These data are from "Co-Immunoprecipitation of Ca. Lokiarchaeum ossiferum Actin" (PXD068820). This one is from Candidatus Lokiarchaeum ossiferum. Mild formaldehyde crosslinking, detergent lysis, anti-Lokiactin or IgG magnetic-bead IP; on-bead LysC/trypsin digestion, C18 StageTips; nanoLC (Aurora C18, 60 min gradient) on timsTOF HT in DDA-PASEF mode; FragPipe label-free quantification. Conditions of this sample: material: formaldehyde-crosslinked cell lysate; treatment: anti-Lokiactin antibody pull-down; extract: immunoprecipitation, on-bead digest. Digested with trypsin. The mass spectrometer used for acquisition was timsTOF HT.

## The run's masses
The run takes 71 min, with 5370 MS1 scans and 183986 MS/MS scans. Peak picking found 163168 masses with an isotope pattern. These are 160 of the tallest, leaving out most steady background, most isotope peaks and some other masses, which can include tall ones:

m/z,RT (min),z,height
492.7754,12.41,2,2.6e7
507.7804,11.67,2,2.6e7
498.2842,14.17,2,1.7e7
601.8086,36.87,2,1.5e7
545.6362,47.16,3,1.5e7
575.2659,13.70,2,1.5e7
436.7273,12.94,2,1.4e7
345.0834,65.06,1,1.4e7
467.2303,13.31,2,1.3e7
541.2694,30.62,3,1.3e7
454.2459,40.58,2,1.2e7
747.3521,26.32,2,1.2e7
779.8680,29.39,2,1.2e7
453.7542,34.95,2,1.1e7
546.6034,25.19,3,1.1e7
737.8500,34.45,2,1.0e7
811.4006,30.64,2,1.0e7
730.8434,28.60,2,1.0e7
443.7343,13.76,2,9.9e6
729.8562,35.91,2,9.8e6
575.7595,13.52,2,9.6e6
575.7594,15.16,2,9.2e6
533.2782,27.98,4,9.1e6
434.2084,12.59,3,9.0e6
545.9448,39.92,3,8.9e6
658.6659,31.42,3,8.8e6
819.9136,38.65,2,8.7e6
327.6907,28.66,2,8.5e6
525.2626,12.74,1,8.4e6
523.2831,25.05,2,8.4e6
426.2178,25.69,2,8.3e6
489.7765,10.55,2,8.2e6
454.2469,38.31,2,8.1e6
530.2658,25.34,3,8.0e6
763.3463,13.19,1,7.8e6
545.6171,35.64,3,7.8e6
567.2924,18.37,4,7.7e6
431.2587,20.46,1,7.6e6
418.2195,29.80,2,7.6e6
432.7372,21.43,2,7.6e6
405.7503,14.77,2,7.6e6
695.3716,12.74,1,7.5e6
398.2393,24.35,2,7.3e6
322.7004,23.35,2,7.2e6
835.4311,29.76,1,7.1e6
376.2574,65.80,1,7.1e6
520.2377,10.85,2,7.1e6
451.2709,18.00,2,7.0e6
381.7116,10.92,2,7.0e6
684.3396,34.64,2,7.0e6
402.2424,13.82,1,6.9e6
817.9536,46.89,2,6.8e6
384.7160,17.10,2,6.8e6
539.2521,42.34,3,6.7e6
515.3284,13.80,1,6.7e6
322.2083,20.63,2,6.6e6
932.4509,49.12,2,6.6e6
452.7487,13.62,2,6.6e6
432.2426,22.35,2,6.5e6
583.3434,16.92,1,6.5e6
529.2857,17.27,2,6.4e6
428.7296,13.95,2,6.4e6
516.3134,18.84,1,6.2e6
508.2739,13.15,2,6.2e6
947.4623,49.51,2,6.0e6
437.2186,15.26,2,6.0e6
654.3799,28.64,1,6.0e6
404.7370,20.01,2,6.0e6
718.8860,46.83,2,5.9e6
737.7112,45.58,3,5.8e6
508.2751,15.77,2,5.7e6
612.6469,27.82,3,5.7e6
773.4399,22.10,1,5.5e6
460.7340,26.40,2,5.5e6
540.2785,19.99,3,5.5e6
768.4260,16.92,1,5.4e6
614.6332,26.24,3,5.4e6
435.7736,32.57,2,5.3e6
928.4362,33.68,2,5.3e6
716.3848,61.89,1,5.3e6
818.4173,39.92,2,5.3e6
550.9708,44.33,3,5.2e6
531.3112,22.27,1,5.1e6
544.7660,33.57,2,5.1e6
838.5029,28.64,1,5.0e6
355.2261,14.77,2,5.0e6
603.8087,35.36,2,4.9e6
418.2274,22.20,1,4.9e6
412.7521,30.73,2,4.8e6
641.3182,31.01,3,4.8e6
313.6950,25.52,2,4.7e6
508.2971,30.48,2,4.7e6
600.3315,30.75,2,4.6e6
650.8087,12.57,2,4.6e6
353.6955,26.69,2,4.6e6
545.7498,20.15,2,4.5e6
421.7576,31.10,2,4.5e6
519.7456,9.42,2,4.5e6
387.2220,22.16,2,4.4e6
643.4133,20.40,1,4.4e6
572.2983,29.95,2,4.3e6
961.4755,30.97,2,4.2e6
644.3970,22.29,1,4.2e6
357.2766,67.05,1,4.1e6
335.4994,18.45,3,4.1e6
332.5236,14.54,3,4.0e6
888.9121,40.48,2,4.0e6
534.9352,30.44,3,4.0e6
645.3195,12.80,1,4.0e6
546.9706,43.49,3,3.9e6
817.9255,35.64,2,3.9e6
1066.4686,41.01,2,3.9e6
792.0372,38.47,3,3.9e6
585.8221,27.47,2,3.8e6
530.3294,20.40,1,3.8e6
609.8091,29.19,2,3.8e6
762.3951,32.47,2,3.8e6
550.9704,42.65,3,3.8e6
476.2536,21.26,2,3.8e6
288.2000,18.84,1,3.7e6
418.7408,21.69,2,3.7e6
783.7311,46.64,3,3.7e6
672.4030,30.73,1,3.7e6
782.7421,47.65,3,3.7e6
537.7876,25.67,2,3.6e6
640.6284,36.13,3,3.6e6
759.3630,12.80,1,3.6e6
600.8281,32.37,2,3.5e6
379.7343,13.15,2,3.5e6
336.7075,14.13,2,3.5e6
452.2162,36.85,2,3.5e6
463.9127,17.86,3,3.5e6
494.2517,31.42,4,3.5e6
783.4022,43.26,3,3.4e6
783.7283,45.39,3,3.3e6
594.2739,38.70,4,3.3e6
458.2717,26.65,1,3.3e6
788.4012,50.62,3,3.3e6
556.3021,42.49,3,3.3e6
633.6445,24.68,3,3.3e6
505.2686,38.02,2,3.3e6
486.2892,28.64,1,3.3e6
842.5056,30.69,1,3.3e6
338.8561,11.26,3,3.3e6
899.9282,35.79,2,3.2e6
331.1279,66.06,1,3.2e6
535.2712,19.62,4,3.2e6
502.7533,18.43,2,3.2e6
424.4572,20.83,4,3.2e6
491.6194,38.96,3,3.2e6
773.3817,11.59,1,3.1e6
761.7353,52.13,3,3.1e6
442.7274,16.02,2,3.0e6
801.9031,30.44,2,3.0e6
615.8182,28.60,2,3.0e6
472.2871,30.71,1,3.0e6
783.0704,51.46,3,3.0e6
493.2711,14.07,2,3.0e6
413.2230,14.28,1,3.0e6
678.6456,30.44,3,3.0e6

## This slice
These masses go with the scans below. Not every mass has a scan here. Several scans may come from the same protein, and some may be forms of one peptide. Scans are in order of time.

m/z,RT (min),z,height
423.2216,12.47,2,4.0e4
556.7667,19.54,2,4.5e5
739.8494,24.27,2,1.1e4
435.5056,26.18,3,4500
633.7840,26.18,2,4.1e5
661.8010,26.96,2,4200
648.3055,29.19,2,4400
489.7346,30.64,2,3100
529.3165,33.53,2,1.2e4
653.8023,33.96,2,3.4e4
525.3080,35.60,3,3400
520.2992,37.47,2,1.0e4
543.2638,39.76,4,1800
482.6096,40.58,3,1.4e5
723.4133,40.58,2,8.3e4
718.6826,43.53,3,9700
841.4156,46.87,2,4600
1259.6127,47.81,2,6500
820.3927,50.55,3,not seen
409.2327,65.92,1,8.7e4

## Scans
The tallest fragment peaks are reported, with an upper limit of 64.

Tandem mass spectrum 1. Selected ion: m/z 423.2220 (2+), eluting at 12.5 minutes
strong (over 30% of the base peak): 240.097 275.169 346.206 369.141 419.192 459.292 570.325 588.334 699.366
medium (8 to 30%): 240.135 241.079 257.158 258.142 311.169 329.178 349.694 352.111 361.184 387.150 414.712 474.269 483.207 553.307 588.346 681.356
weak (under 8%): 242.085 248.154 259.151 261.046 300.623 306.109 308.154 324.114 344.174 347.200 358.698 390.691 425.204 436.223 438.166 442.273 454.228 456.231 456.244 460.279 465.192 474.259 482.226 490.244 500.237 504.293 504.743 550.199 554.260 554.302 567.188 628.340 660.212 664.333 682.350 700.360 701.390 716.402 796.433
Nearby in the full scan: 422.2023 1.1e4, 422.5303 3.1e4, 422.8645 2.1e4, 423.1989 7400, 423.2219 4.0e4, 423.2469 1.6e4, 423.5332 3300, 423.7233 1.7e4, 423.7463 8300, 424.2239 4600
Peptide matches: {"EQELAQK": "confident"}
From: Chromosome partition protein Smc (NEF87_004941, A0ABY6HYP9)
Ions assigned:
| m/z | ion |
|---|---|
| 240.097 | b2-H2O+ |
| 241.079 | b2-NH3+ |
| 257.158 | y2-H2O+ |
| 258.142 | y2-NH3+ |
| 275.169 | y2+ |
| 329.178 | y3-NH3+ |
| 346.206 | y3+ |
| 349.694 | y6-H2O++ |
| 358.698 | y6++ |
| 369.141 | b3-H2O+ |
| 387.150 | b3+ |
| 414.712 | precursor-NH3++ |
| 442.273 | y4-NH3+ |
| 459.292 | y4+ |
| 482.226 | b4-H2O+ |
| 483.207 | b4-NH3+ |
| 500.237 | b4+ |
| 570.325 | y5-H2O+ |
| 588.334 | y5+ |
| 699.366 | y6-NH3+ |
| 716.402 | y6+ |

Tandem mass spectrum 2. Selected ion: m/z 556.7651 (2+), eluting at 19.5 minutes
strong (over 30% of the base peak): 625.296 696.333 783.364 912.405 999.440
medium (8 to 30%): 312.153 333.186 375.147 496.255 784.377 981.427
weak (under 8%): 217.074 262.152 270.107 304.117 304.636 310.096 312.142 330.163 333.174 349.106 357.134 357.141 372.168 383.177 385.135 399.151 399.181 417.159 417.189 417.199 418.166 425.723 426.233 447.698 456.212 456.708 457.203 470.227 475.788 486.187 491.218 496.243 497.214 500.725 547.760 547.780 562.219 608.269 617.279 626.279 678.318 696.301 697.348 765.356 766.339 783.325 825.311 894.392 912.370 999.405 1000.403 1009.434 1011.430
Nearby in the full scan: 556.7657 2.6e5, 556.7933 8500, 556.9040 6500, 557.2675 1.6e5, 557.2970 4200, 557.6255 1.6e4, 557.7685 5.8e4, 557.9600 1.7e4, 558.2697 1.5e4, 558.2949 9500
Peptide matches: {"ISESAEYASR": "confident"}
From: Chromosome partition protein Smc (NEF87_004941, A0ABY6HYP9)
Ions assigned:
| m/z | ion |
|---|---|
| 262.152 | y2+ |
| 304.117 | int. SES |
| 304.636 | y5-NH3++ |
| 312.153 | b3-H2O+ |
| 330.163 | b3+ |
| 333.186 | y3+ |
| 383.177 | y7-H2O++ |
| 417.159 | int. ESAE |
| 417.199 | b4+ |
| 447.698 | y8-H2O++ |
| 456.708 | y8++ |
| 470.227 | b5-H2O+ |
| 491.218 | y9-H2O++ |
| 496.255 | y4+ |
| 547.760 | precursor-H2O++ |
| 608.269 | y5-NH3+ |
| 617.279 | b6+ |
| 625.296 | y5+ |
| 678.318 | y6-H2O+ |
| 696.333 | y6+ |
| 765.356 | y7-H2O+ |
| 766.339 | y7-NH3+ |
| 783.364 | y7+ |
| 894.392 | y8-H2O+ |
| 912.405 | y8+ |
| 981.427 | y9-H2O+ |
| 999.440 | y9+ |

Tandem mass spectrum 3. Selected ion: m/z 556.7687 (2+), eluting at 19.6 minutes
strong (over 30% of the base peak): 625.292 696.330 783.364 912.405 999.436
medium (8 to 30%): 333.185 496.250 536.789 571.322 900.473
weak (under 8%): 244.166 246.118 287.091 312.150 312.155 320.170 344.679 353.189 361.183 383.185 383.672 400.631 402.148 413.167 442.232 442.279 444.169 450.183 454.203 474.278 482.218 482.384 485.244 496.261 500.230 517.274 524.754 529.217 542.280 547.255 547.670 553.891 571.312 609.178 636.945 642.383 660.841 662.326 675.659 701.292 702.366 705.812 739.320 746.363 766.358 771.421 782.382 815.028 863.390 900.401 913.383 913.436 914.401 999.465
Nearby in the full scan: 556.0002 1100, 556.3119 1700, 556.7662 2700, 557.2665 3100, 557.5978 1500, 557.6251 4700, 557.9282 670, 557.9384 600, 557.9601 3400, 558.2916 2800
The same precursor as scan 2 and at about the same time. Shared peaks include that scan's y3+, y4+, y5+, y6+, y7+, y8+ and y9+.
Peptide matches: {"ISESAEYASR": "confident"}
From: Chromosome partition protein Smc (NEF87_004941, A0ABY6HYP9)
Ions assigned:
| m/z | ion |
|---|---|
| 312.155 | b3-H2O+ |
| 333.185 | y3+ |
| 383.672 | y7-NH3++ |
| 496.250 | y4+ |
| 625.292 | y5+ |
| 696.330 | y6+ |
| 783.364 | y7+ |
| 912.405 | y8+ |
| 999.436 | y9+ |

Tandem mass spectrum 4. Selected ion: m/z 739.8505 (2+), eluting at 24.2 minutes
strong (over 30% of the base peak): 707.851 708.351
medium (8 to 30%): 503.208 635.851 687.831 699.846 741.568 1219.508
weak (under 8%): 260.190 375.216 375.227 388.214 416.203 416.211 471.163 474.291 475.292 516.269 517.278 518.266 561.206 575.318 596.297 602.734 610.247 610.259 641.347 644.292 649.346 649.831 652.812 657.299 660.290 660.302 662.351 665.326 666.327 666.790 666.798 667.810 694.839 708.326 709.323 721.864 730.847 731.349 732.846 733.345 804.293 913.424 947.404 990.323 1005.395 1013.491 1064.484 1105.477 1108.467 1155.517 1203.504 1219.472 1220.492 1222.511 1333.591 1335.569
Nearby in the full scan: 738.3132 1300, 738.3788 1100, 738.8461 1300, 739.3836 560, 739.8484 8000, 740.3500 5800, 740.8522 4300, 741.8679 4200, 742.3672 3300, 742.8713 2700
Peptide matches: {"RVC[Carbamidomethyl]PM[Oxidation]C[Carbamidomethyl]NAVDIK": "confident"}
From: Chromosome partition protein Smc (NEF87_004941, A0ABY6HYP9)
Ions assigned:
| m/z | ion |
|---|---|
| 375.227 | y3+ |
| 388.214 | a3+ |
| 416.211 | b3+ |
| 474.291 | y4+ |
| 503.208 | b8++ |
| 596.297 | b5-CH4SO+ |
| 610.259 | b10++ |
| 660.290 | b5+ |
| 666.798 | b11++ |
| 707.851 | precursor-CH4SO++ |
| 708.351 | precursor-CH4SO++ iso1 |
| 730.847 | precursor-H2O++ |
| 731.349 | precursor-NH3++ |
| 1005.395 | b8+ |
| 1219.508 | b10+ |

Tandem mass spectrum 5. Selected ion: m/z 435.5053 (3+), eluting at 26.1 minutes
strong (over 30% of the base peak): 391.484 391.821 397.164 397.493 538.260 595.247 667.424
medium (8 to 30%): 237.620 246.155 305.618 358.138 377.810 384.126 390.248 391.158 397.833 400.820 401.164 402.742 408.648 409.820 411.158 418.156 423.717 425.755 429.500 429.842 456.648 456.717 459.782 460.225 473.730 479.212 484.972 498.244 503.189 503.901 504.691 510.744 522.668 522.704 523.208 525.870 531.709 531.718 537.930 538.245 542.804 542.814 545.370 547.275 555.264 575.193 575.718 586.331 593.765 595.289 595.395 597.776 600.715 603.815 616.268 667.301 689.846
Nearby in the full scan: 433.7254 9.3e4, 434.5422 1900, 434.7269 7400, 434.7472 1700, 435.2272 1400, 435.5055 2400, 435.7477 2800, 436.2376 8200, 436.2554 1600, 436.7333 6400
Peptide matches: {"DQNIEEYEAR with a calcium ion in place of two protons (+37.947 Da); the site is not settled": "doubtful"}
From: Chromosome partition protein Smc (NEF87_004941, A0ABY6HYP9), if the peptide is right
Ions assigned:
| m/z | ion |
|---|---|
| 246.155 | y2+ |
| 358.138 | b3+ |
| 397.164 | y9+++ |
| 408.648 | y6-H2O++ |
| 429.500 | precursor-H2O+++ |
| 522.704 | y8-NH3++ |
| 523.208 | y8-NH3++ iso1 |
| 538.260 | y4+ |
| 595.247 | y9++ |
| 667.301 | y5+ |

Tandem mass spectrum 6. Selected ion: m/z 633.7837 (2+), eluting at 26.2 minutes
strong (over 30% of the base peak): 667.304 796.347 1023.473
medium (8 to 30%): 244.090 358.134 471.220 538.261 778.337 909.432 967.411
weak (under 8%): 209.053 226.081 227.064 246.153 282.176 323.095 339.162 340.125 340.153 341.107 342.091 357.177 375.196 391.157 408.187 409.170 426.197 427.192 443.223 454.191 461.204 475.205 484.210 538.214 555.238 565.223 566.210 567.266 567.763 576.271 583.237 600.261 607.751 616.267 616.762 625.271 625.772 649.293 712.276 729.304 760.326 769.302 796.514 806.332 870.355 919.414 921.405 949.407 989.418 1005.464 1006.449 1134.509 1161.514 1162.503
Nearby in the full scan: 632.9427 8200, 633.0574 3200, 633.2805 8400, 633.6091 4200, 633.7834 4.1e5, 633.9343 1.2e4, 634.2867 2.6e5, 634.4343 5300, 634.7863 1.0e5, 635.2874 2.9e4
Peptide matches: {"DQNIEEYEAR": "confident"}
From: Chromosome partition protein Smc (NEF87_004941, A0ABY6HYP9)
Ions assigned:
| m/z | ion |
|---|---|
| 226.081 | b2-H2O+ |
| 227.064 | b2-NH3+ |
| 244.090 | b2+ |
| 246.153 | y2+ |
| 340.125 | b3-H2O+ |
| 341.107 | b3-NH3+ |
| 357.177 | int. NIE |
| 358.134 | b3+ |
| 375.196 | y3+ |
| 443.223 | a4+ |
| 454.191 | b4-NH3+ |
| 471.220 | b4+ |
| 538.261 | y4+ |
| 567.266 | y9-H2O++ |
| 567.763 | y9-H2O++ iso1 |
| 576.271 | y9++ |
| 583.237 | b5-NH3+ |
| 600.261 | b5+ |
| 625.271 | precursor-NH3++ |
| 625.772 | precursor-NH3++ iso1 |
| 649.293 | y5-H2O+ |
| 667.304 | y5+ |
| 712.276 | b6-NH3+ |
| 729.304 | b6+ |
| 778.337 | y6-H2O+ |
| 796.347 | y6+ |
| 909.432 | y7+ |
| 1005.464 | y8-H2O+ |
| 1006.449 | y8-NH3+ |
| 1023.473 | y8+ |
| 1134.509 | y9-NH3+ |

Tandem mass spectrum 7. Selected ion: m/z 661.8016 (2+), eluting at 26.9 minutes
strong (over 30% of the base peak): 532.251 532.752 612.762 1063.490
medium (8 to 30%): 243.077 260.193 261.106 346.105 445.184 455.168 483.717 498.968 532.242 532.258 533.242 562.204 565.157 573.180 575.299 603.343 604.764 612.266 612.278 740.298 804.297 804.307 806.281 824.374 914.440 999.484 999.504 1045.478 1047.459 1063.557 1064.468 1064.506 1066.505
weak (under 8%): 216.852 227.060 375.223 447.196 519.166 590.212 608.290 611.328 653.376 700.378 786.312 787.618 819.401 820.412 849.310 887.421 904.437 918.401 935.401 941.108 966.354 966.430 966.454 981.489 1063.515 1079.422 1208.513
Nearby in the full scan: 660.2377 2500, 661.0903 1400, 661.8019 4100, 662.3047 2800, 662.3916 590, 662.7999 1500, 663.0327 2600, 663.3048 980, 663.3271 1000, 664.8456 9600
Peptide matches: {"VC[Carbamidomethyl]PM[Oxidation]C[Carbamidomethyl]NAVDIK": "confident"}
From: Chromosome partition protein Smc (NEF87_004941, A0ABY6HYP9)
Ions assigned:
| m/z | ion |
|---|---|
| 260.193 | y2+ |
| 375.223 | y3+ |
| 445.184 | int. C[Carbamidomethyl]NAV |
| 483.717 | y8++ |
| 519.166 | int. PM[Oxidation]C[Carbamidomethyl]N |
| 532.251 | y9++ |
| 565.157 | int. C[Carbamidomethyl]PM[Oxidation]C[Carbamidomethyl] |
| 612.266 | y10++ |
| 819.401 | y7+ |
| 849.310 | b7+ |
| 966.430 | y8+ |
| 1045.478 | y9-H2O+ |
| 1063.490 | y9+ |

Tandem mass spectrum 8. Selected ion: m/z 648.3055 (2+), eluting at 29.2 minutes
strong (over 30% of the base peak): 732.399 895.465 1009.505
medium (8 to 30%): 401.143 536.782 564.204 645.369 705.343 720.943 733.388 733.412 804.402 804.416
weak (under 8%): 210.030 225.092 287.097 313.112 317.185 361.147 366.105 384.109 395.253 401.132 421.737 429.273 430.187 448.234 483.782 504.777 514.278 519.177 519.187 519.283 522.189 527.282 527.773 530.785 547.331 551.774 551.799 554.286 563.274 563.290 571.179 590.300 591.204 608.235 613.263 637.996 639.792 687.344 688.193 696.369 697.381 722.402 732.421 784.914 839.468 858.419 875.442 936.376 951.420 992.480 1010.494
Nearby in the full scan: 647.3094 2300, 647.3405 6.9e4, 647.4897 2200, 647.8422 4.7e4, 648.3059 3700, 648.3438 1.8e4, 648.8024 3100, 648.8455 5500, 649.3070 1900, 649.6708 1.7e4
Peptide matches: {"[Carbamyl]-DQNYSSQLAAR": "doubtful"}
From: Chromosome partition protein Smc (NEF87_004941, A0ABY6HYP9), if the peptide is right
Ions assigned:
| m/z | ion |
|---|---|
| 287.097 | b2+ |
| 384.109 | b3-NH3+ |
| 401.143 | b3+ |
| 448.234 | y8++ |
| 564.204 | b4+ |
| 639.792 | precursor-NH3++ |
| 645.369 | y6+ |
| 732.399 | y7+ |
| 895.465 | y8+ |
| 992.480 | y9-NH3+ |
| 1009.505 | y9+ |

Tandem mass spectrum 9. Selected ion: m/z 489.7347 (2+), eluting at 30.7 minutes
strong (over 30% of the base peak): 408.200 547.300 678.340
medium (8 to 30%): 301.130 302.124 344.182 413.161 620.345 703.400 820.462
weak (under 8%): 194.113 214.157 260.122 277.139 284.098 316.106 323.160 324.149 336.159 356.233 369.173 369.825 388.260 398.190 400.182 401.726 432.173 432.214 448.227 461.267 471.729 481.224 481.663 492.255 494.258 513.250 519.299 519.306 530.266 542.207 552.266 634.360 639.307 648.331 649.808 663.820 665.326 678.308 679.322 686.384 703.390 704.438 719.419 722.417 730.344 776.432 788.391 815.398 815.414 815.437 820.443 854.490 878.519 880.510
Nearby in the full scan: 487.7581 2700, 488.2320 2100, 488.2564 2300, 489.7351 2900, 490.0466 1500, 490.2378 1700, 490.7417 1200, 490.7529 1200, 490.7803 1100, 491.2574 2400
Peptide matches: {"YHMDTRR": "leaning"}
From: Chromosome partition protein Smc (NEF87_004941, A0ABY6HYP9), if the peptide is right
Ions assigned:
| m/z | ion |
|---|---|
| 301.130 | b2+ |
| 408.200 | y6++ |
| 432.173 | b3+ |
| 481.224 | precursor-NH3++ |
| 530.266 | y4-NH3+ |
| 547.300 | y4+ |
| 678.340 | y5+ |
| 815.398 | y6+ |

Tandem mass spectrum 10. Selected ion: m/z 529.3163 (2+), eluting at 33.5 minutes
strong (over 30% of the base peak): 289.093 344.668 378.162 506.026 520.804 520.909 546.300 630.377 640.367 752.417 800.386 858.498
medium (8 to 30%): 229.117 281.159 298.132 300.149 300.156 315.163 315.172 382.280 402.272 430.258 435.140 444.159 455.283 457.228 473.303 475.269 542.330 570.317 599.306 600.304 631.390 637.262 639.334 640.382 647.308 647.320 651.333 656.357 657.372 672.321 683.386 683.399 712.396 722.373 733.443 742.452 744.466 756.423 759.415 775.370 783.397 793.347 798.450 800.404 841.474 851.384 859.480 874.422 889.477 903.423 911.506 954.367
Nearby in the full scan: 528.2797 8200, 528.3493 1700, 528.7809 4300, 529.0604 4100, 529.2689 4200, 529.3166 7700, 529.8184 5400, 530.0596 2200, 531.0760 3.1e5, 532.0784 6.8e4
Peptide matches: {"KADLIDIAAK": "fairly confident"}
From: glycine--tRNA ligase (NEF87_004429, A0ABY6HX85)
Ions assigned:
| m/z | ion |
|---|---|
| 298.132 | b3-NH3+ |
| 315.163 | b3+ |
| 402.272 | y4+ |
| 520.804 | precursor-NH3++ |
| 630.377 | y6+ |
| 639.334 | b6-NH3+ |
| 656.357 | b6+ |
| 752.417 | b7-NH3+ |
| 841.474 | y8-NH3+ |
| 858.498 | y8+ |
| 911.506 | b9+ |

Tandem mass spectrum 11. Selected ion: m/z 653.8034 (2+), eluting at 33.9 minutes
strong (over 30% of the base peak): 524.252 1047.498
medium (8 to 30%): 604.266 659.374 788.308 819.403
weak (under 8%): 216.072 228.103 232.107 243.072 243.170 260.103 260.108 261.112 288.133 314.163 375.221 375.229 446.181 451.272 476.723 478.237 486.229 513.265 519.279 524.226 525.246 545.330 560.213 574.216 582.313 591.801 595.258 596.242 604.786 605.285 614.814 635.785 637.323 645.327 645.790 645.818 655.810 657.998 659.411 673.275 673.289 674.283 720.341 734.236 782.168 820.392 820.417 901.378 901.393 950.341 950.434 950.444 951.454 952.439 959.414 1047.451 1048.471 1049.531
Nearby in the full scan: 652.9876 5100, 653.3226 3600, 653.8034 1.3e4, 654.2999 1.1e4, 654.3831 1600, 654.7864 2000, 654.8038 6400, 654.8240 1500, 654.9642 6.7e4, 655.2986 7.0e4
Compared with scan 7, the neutral mass is about 16.00 Da lighter. The peaks in common include that scan's y3+ and y7+. Shifted by that mass, divided by the ion's charge: that scan's y8+ to 950.444, y9+ to 1047.498, y9++ to 524.252, y10++ to 604.266.
Peptide matches: {"VC[Carbamidomethyl]PMC[Carbamidomethyl]NAVDIK": "confident"}
From: Chromosome partition protein Smc (NEF87_004941, A0ABY6HYP9)
Ions assigned:
| m/z | ion |
|---|---|
| 243.170 | y2-NH3+ |
| 260.108 | b2+ |
| 375.221 | y3+ |
| 524.252 | y9++ |
| 545.330 | y5+ |
| 574.216 | int. PMC[Carbamidomethyl]NA |
| 595.258 | y10-H2O++ |
| 604.266 | y10++ |
| 659.374 | y6+ |
| 819.403 | y7+ |
| 950.444 | y8+ |
| 1047.498 | y9+ |

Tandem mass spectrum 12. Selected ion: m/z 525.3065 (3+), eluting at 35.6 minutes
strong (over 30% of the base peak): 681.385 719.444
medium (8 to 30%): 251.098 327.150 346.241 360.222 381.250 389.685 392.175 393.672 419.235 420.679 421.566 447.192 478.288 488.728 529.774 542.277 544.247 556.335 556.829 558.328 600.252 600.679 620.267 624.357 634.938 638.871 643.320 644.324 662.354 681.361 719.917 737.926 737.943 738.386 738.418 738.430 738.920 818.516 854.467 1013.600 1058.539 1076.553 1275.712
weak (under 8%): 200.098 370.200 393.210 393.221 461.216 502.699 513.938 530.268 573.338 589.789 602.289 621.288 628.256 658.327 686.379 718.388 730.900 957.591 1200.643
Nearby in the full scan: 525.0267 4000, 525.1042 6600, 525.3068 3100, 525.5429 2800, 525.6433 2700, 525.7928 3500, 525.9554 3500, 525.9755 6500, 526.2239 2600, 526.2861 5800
Peptide matches: {"VLSYVGHVPLYAKK": "confident"}
From: Chromosome partition protein Smc (NEF87_004941, A0ABY6HYP9)
Ions assigned:
| m/z | ion |
|---|---|
| 346.241 | y3+ |
| 360.222 | y6++ |
| 393.221 | int. VGHV |
| 419.235 | b8-H2O++ |
| 478.288 | y8++ |
| 556.335 | y10++ |
| 573.338 | int. PLYAK |
| 681.385 | y12++ |
| 719.444 | y6+ |
| 737.926 | y13++ |
| 738.386 | b7-H2O+ |
| 818.516 | y7+ |

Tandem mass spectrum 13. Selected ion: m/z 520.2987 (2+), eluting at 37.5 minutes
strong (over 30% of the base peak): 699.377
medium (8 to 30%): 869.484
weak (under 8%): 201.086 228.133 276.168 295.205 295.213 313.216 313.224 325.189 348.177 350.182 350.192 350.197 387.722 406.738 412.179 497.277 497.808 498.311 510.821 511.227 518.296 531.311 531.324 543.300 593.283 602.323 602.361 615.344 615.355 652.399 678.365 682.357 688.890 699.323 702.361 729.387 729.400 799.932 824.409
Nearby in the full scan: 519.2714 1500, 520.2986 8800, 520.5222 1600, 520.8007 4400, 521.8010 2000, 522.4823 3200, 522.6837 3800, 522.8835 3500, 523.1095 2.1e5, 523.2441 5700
Peptide matches: {"GLGIPAENIR": "fairly confident"}
From: glycine--tRNA ligase (NEF87_004429, A0ABY6HX85)
Ions assigned:
| m/z | ion |
|---|---|
| 201.086 | int. AE |
| 228.133 | b3+ |
| 350.192 | y6++ |
| 406.738 | y7++ |
| 412.179 | int. PAEN |
| 602.323 | y5+ |
| 682.357 | y6-NH3+ |
| 699.377 | y6+ |
| 869.484 | y8+ |

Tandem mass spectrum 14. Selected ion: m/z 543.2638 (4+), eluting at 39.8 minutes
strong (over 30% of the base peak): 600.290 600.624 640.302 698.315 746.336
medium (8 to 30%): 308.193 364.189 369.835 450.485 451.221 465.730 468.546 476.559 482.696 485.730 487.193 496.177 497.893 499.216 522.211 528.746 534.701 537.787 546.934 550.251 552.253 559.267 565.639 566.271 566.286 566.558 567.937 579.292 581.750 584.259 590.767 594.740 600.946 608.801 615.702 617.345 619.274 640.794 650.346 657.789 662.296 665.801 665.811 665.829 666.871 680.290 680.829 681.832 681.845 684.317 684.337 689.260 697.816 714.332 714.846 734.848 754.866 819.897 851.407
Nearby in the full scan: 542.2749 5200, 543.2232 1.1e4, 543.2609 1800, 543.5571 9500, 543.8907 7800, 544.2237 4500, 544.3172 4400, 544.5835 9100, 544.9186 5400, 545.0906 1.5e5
Peptide matches: {"ELEPPIPDVGEYHM[Oxidation]DTRR": "fairly confident"}
From: Chromosome partition protein Smc (NEF87_004941, A0ABY6HYP9)
Ions assigned:
| m/z | ion |
|---|---|
| 451.221 | b4-H2O+ |
| 487.193 | int. GEYH |
| 497.893 | y12+++ |
| 566.286 | b5+ |
| 567.937 | y14+++ |
| 581.750 | y9-H2O++ |
| 590.767 | y9++ |
| 600.290 | y15+++ |
| 600.624 | y15+++ iso1 |
| 640.302 | y10++ |
| 665.811 | y11-CH4SO++ |
| 697.816 | y11++ |
| 698.315 | y11++ iso1 |
| 746.336 | y12++ |
| 851.407 | y14++ |

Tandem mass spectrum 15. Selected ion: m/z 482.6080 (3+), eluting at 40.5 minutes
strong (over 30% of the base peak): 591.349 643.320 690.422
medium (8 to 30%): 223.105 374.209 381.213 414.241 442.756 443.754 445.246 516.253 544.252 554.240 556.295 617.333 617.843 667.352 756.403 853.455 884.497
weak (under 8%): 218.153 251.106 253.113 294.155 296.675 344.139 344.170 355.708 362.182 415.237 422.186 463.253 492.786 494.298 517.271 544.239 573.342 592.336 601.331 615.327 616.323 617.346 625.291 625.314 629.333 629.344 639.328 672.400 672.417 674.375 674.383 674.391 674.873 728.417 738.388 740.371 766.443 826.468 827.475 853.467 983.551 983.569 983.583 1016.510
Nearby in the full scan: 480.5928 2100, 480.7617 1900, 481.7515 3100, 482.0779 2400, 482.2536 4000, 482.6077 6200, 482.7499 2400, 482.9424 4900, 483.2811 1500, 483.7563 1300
Relative to scan 12, this peptide measures about 128.10 Da lighter. Moved by the same mass, divided by the ion's charge: scan 12's y3+ to 218.153 (y2+ here), y6+ to 591.349 (y5+ here), y7+ to 690.422 (y6+ here), y8++ to 414.241 (y7++ here), y12++ to 617.333 (y11++ here).
Peptide matches: {"VLSYVGHVPLYAK": "confident"}
From: Chromosome partition protein Smc (NEF87_004941, A0ABY6HYP9)
Ions assigned:
| m/z | ion |
|---|---|
| 218.153 | y2+ |
| 294.155 | int. VGH |
| 374.209 | int. PLY |
| 381.213 | y3+ |
| 414.241 | y7++ |
| 442.756 | y8++ |
| 445.246 | b4-H2O+ |
| 463.253 | b4+ |
| 494.298 | y4+ |
| 591.349 | y5+ |
| 601.331 | b6-H2O+ |
| 617.333 | y11++ |
| 690.422 | y6+ |
| 738.388 | b7-H2O+ |
| 756.403 | b7+ |
| 827.475 | y7+ |
| 884.497 | y8+ |
| 983.569 | y9+ |

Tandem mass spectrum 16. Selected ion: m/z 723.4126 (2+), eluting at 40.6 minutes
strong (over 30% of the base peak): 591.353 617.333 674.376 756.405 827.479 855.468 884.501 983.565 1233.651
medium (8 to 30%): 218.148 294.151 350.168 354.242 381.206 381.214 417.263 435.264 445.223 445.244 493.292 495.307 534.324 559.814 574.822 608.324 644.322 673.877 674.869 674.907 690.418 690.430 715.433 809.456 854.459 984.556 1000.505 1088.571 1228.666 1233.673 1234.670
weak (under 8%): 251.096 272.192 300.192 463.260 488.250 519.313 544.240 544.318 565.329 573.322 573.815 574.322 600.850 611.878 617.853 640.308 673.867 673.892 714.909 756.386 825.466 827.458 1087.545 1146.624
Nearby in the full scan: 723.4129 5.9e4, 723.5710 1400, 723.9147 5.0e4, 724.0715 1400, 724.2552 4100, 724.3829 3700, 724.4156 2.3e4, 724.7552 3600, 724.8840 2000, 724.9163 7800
Same neutral mass as scan 15, at another charge and at about the same time. Shared peaks include that scan's y2+, y3+, y5+, y6+, y7+, y8+, y9+ and y11++.
Peptide matches: {"VLSYVGHVPLYAK": "confident"}
From: Chromosome partition protein Smc (NEF87_004941, A0ABY6HYP9)
Ions assigned:
| m/z | ion |
|---|---|
| 218.148 | y2+ |
| 272.192 | a3+ |
| 300.192 | b3+ |
| 381.214 | y3+ |
| 445.244 | b4-H2O+ |
| 463.260 | b4+ |
| 544.318 | b5-H2O+ |
| 573.815 | y10++ |
| 574.322 | y5-NH3+ |
| 591.353 | y5+ |
| 608.324 | y11-H2O++ |
| 617.333 | y11++ |
| 673.877 | y12++ |
| 690.418 | y6+ |
| 714.909 | precursor-NH3++ |
| 756.405 | b7+ |
| 827.479 | y7+ |
| 855.468 | b8+ |
| 884.501 | y8+ |
| 983.565 | y9+ |
| 1146.624 | y10+ |
| 1228.666 | b11+ |
| 1233.673 | y11+ |

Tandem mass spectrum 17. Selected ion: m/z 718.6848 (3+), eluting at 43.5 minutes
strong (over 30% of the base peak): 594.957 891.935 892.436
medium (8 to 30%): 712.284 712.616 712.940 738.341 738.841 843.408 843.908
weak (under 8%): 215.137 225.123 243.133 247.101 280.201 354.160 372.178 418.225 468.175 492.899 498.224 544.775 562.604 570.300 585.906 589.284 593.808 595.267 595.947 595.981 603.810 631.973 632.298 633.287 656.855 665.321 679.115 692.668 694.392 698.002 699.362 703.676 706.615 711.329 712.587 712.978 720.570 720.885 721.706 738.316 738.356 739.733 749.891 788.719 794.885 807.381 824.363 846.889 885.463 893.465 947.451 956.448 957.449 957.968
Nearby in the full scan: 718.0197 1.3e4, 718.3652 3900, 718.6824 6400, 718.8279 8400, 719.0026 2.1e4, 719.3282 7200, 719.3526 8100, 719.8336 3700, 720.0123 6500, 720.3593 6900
Compared with scan 14, the neutral mass is about 15.99 Da lighter. Moved by the same mass, divided by the ion's charge: that scan's y10++ to 632.298, y12++ to 738.341, y14++ to 843.408, y15+++ to 594.957.
Peptide matches: {"ELEPPIPDVGEYHMDTRR": "fairly confident"}
From: Chromosome partition protein Smc (NEF87_004941, A0ABY6HYP9)
Ions assigned:
| m/z | ion |
|---|---|
| 215.137 | a2+ |
| 225.123 | b2-H2O+ |
| 243.133 | b2+ |
| 354.160 | b3-H2O+ |
| 372.178 | b3+ |
| 594.957 | y15+++ |
| 632.298 | y10++ |
| 738.341 | y12++ |
| 738.841 | b13++ |
| 794.885 | y13++ |
| 843.408 | y14++ |
| 843.908 | y14++ iso1 |
| 891.935 | y15++ |
| 892.436 | y15++ iso1 |
| 947.451 | y16-H2O++ |
| 956.448 | y16++ |

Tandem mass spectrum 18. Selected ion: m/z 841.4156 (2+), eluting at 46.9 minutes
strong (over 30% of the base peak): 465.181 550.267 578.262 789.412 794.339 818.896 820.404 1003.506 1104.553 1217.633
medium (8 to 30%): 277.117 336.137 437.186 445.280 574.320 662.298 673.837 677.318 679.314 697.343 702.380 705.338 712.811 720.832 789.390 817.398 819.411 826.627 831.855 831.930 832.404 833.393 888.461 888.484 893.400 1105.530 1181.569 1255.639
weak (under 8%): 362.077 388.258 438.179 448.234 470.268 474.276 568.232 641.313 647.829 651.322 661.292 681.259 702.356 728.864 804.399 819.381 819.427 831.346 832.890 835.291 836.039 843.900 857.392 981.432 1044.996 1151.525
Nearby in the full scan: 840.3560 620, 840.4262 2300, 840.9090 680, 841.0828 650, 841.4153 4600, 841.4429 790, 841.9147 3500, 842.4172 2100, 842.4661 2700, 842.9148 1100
Peptide matches: {"MGFELTDVSQEGLQK": "confident"}
From: glycine--tRNA ligase (NEF87_004429, A0ABY6HX85)
Ions assigned:
| m/z | ion |
|---|---|
| 277.117 | int. FE |
| 336.137 | b3+ |
| 388.258 | y3+ |
| 437.186 | a4+ |
| 445.280 | y4+ |
| 465.181 | b4+ |
| 550.267 | a5+ |
| 574.320 | y5+ |
| 578.262 | b5+ |
| 651.322 | a6+ |
| 661.292 | b6-H2O+ |
| 673.837 | y12++ |
| 679.314 | b6+ |
| 702.380 | y6+ |
| 789.412 | y7+ |
| 794.339 | b7+ |
| 832.404 | precursor-H2O++ |
| 832.890 | precursor-NH3++ |
| 833.393 | precursor-NH3++ iso1 |
| 888.484 | y8+ |
| 893.400 | b8+ |
| 1003.506 | y9+ |
| 1104.553 | y10+ |
| 1217.633 | y11+ |

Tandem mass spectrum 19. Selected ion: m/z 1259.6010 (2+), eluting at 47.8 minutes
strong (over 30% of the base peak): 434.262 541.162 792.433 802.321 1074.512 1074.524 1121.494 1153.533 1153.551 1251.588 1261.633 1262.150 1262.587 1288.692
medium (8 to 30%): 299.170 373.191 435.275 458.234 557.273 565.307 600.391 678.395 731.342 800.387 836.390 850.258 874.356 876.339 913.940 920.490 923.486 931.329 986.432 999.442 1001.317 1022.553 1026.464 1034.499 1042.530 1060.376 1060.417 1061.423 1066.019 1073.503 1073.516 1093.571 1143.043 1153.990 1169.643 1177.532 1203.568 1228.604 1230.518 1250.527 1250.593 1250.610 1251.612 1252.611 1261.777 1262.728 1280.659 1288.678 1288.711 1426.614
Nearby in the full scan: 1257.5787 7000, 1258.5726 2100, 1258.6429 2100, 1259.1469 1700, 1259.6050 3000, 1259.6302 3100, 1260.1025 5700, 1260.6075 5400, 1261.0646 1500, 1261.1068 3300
Peptide matches: {"IVC[Carbamidomethyl]PDC[Carbamidomethyl]EGELGPVATQNLMVTSK": "confident"}
From: glycine--tRNA ligase (NEF87_004429, A0ABY6HX85)
Ions assigned:
| m/z | ion |
|---|---|
| 373.191 | b3+ |
| 434.262 | y4+ |
| 565.307 | y5+ |
| 678.395 | y6+ |
| 792.433 | y7+ |
| 874.356 | b7+ |
| 920.490 | y8+ |
| 1060.417 | b9+ |
| 1061.423 | b9+ iso1 |
| 1073.516 | y20++ |
| 1153.533 | y21++ |
| 1230.518 | b11+ |
| 1250.593 | precursor-H2O++ |
| 1288.692 | y12+ |

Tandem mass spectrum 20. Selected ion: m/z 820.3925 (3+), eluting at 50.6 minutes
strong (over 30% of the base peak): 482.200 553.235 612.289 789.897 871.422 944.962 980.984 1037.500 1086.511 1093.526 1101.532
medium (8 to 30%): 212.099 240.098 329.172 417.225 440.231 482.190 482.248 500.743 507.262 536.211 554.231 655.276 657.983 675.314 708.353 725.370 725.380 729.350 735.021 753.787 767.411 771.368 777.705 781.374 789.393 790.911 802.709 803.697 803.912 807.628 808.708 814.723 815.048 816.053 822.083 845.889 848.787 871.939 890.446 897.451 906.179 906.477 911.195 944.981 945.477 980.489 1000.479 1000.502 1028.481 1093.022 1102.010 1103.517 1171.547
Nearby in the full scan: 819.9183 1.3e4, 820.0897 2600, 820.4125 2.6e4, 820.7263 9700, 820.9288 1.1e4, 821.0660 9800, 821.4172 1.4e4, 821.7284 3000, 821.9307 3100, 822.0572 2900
Peptide matches: {"EQQNAFYEILHSPNLNEEQR": "leaning"}
Ions assigned:
| m/z | ion |
|---|---|
| 240.098 | b2-H2O+ |
| 482.200 | b4-H2O+ |
| 553.235 | b5-H2O+ |
| 554.231 | b5-NH3+ |
| 612.289 | y10++ |
| 675.314 | y5+ |
| 725.380 | y12++ |
| 771.368 | y6-NH3+ |
| 781.374 | y13-NH3++ |
| 789.897 | y13++ |
| 814.723 | precursor-NH3+++ |
| 871.422 | y14++ |
| 944.962 | y15++ |
| 980.489 | y16++ |
| 980.984 | y16++ iso1 |
| 1028.481 | y17-H2O++ |
| 1037.500 | y17++ |
| 1086.511 | y9+ |
| 1093.022 | y18-NH3++ |
| 1093.526 | y18-NH3++ iso1 |
| 1101.532 | y18++ |

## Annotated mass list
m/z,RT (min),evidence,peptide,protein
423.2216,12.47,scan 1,EQELAQK,Chromosome partition protein Smc (A0ABY6HYP9)
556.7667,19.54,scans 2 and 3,ISESAEYASR,Chromosome partition protein Smc (A0ABY6HYP9)
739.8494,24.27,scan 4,RVC[Carbamidomethyl]PM[Oxidation]C[Carbamidomethyl]NAVDIK,Chromosome partition protein Smc (A0ABY6HYP9)
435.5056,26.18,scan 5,"DQNIEEYEAR and a calcium ion in place of two protons (+37.947 Da), position not fixed by the fragments (only a guess)","Chromosome partition protein Smc (A0ABY6HYP9), if the peptide is right"
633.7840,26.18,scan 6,DQNIEEYEAR,Chromosome partition protein Smc (A0ABY6HYP9)
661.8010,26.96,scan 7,VC[Carbamidomethyl]PM[Oxidation]C[Carbamidomethyl]NAVDIK,Chromosome partition protein Smc (A0ABY6HYP9)
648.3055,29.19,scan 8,[Carbamyl]-DQNYSSQLAAR (only a guess),"Chromosome partition protein Smc (A0ABY6HYP9), if the peptide is right"
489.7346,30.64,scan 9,YHMDTRR (uncertain),"Chromosome partition protein Smc (A0ABY6HYP9), if the peptide is right"
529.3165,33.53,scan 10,KADLIDIAAK,glycine--tRNA ligase (A0ABY6HX85)
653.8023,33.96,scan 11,VC[Carbamidomethyl]PMC[Carbamidomethyl]NAVDIK,Chromosome partition protein Smc (A0ABY6HYP9)
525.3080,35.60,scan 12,VLSYVGHVPLYAKK,Chromosome partition protein Smc (A0ABY6HYP9)
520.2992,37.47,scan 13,GLGIPAENIR,glycine--tRNA ligase (A0ABY6HX85)
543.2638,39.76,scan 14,ELEPPIPDVGEYHM[Oxidation]DTRR,Chromosome partition protein Smc (A0ABY6HYP9)
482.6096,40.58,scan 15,VLSYVGHVPLYAK,Chromosome partition protein Smc (A0ABY6HYP9)
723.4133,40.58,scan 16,VLSYVGHVPLYAK,Chromosome partition protein Smc (A0ABY6HYP9)
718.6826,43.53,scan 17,ELEPPIPDVGEYHMDTRR,Chromosome partition protein Smc (A0ABY6HYP9)
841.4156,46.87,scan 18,MGFELTDVSQEGLQK,glycine--tRNA ligase (A0ABY6HX85)
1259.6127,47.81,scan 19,IVC[Carbamidomethyl]PDC[Carbamidomethyl]EGELGPVATQNLMVTSK,glycine--tRNA ligase (A0ABY6HX85)
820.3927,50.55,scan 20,EQQNAFYEILHSPNLNEEQR (uncertain),-
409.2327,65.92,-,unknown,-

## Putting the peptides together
- Scans 1, 2, 3, 4, 6, 7, 11, 12, 14, 15, 16 and 17: 8 peptides of Chromosome partition protein Smc (NEF87_004941, A0ABY6HYP9). These scans cover residues 273-282, 305-311, 333-342, 345-373 and 381-394 of its 404 residues. Scans 5, 8 and 9 may belong here too.
- Scans 10, 13, 18 and 19: 4 peptides of glycine--tRNA ligase (NEF87_004429, A0ABY6HX85). These scans cover residues 113-127, 134-156, 291-300 and 489-498 of its 516 residues.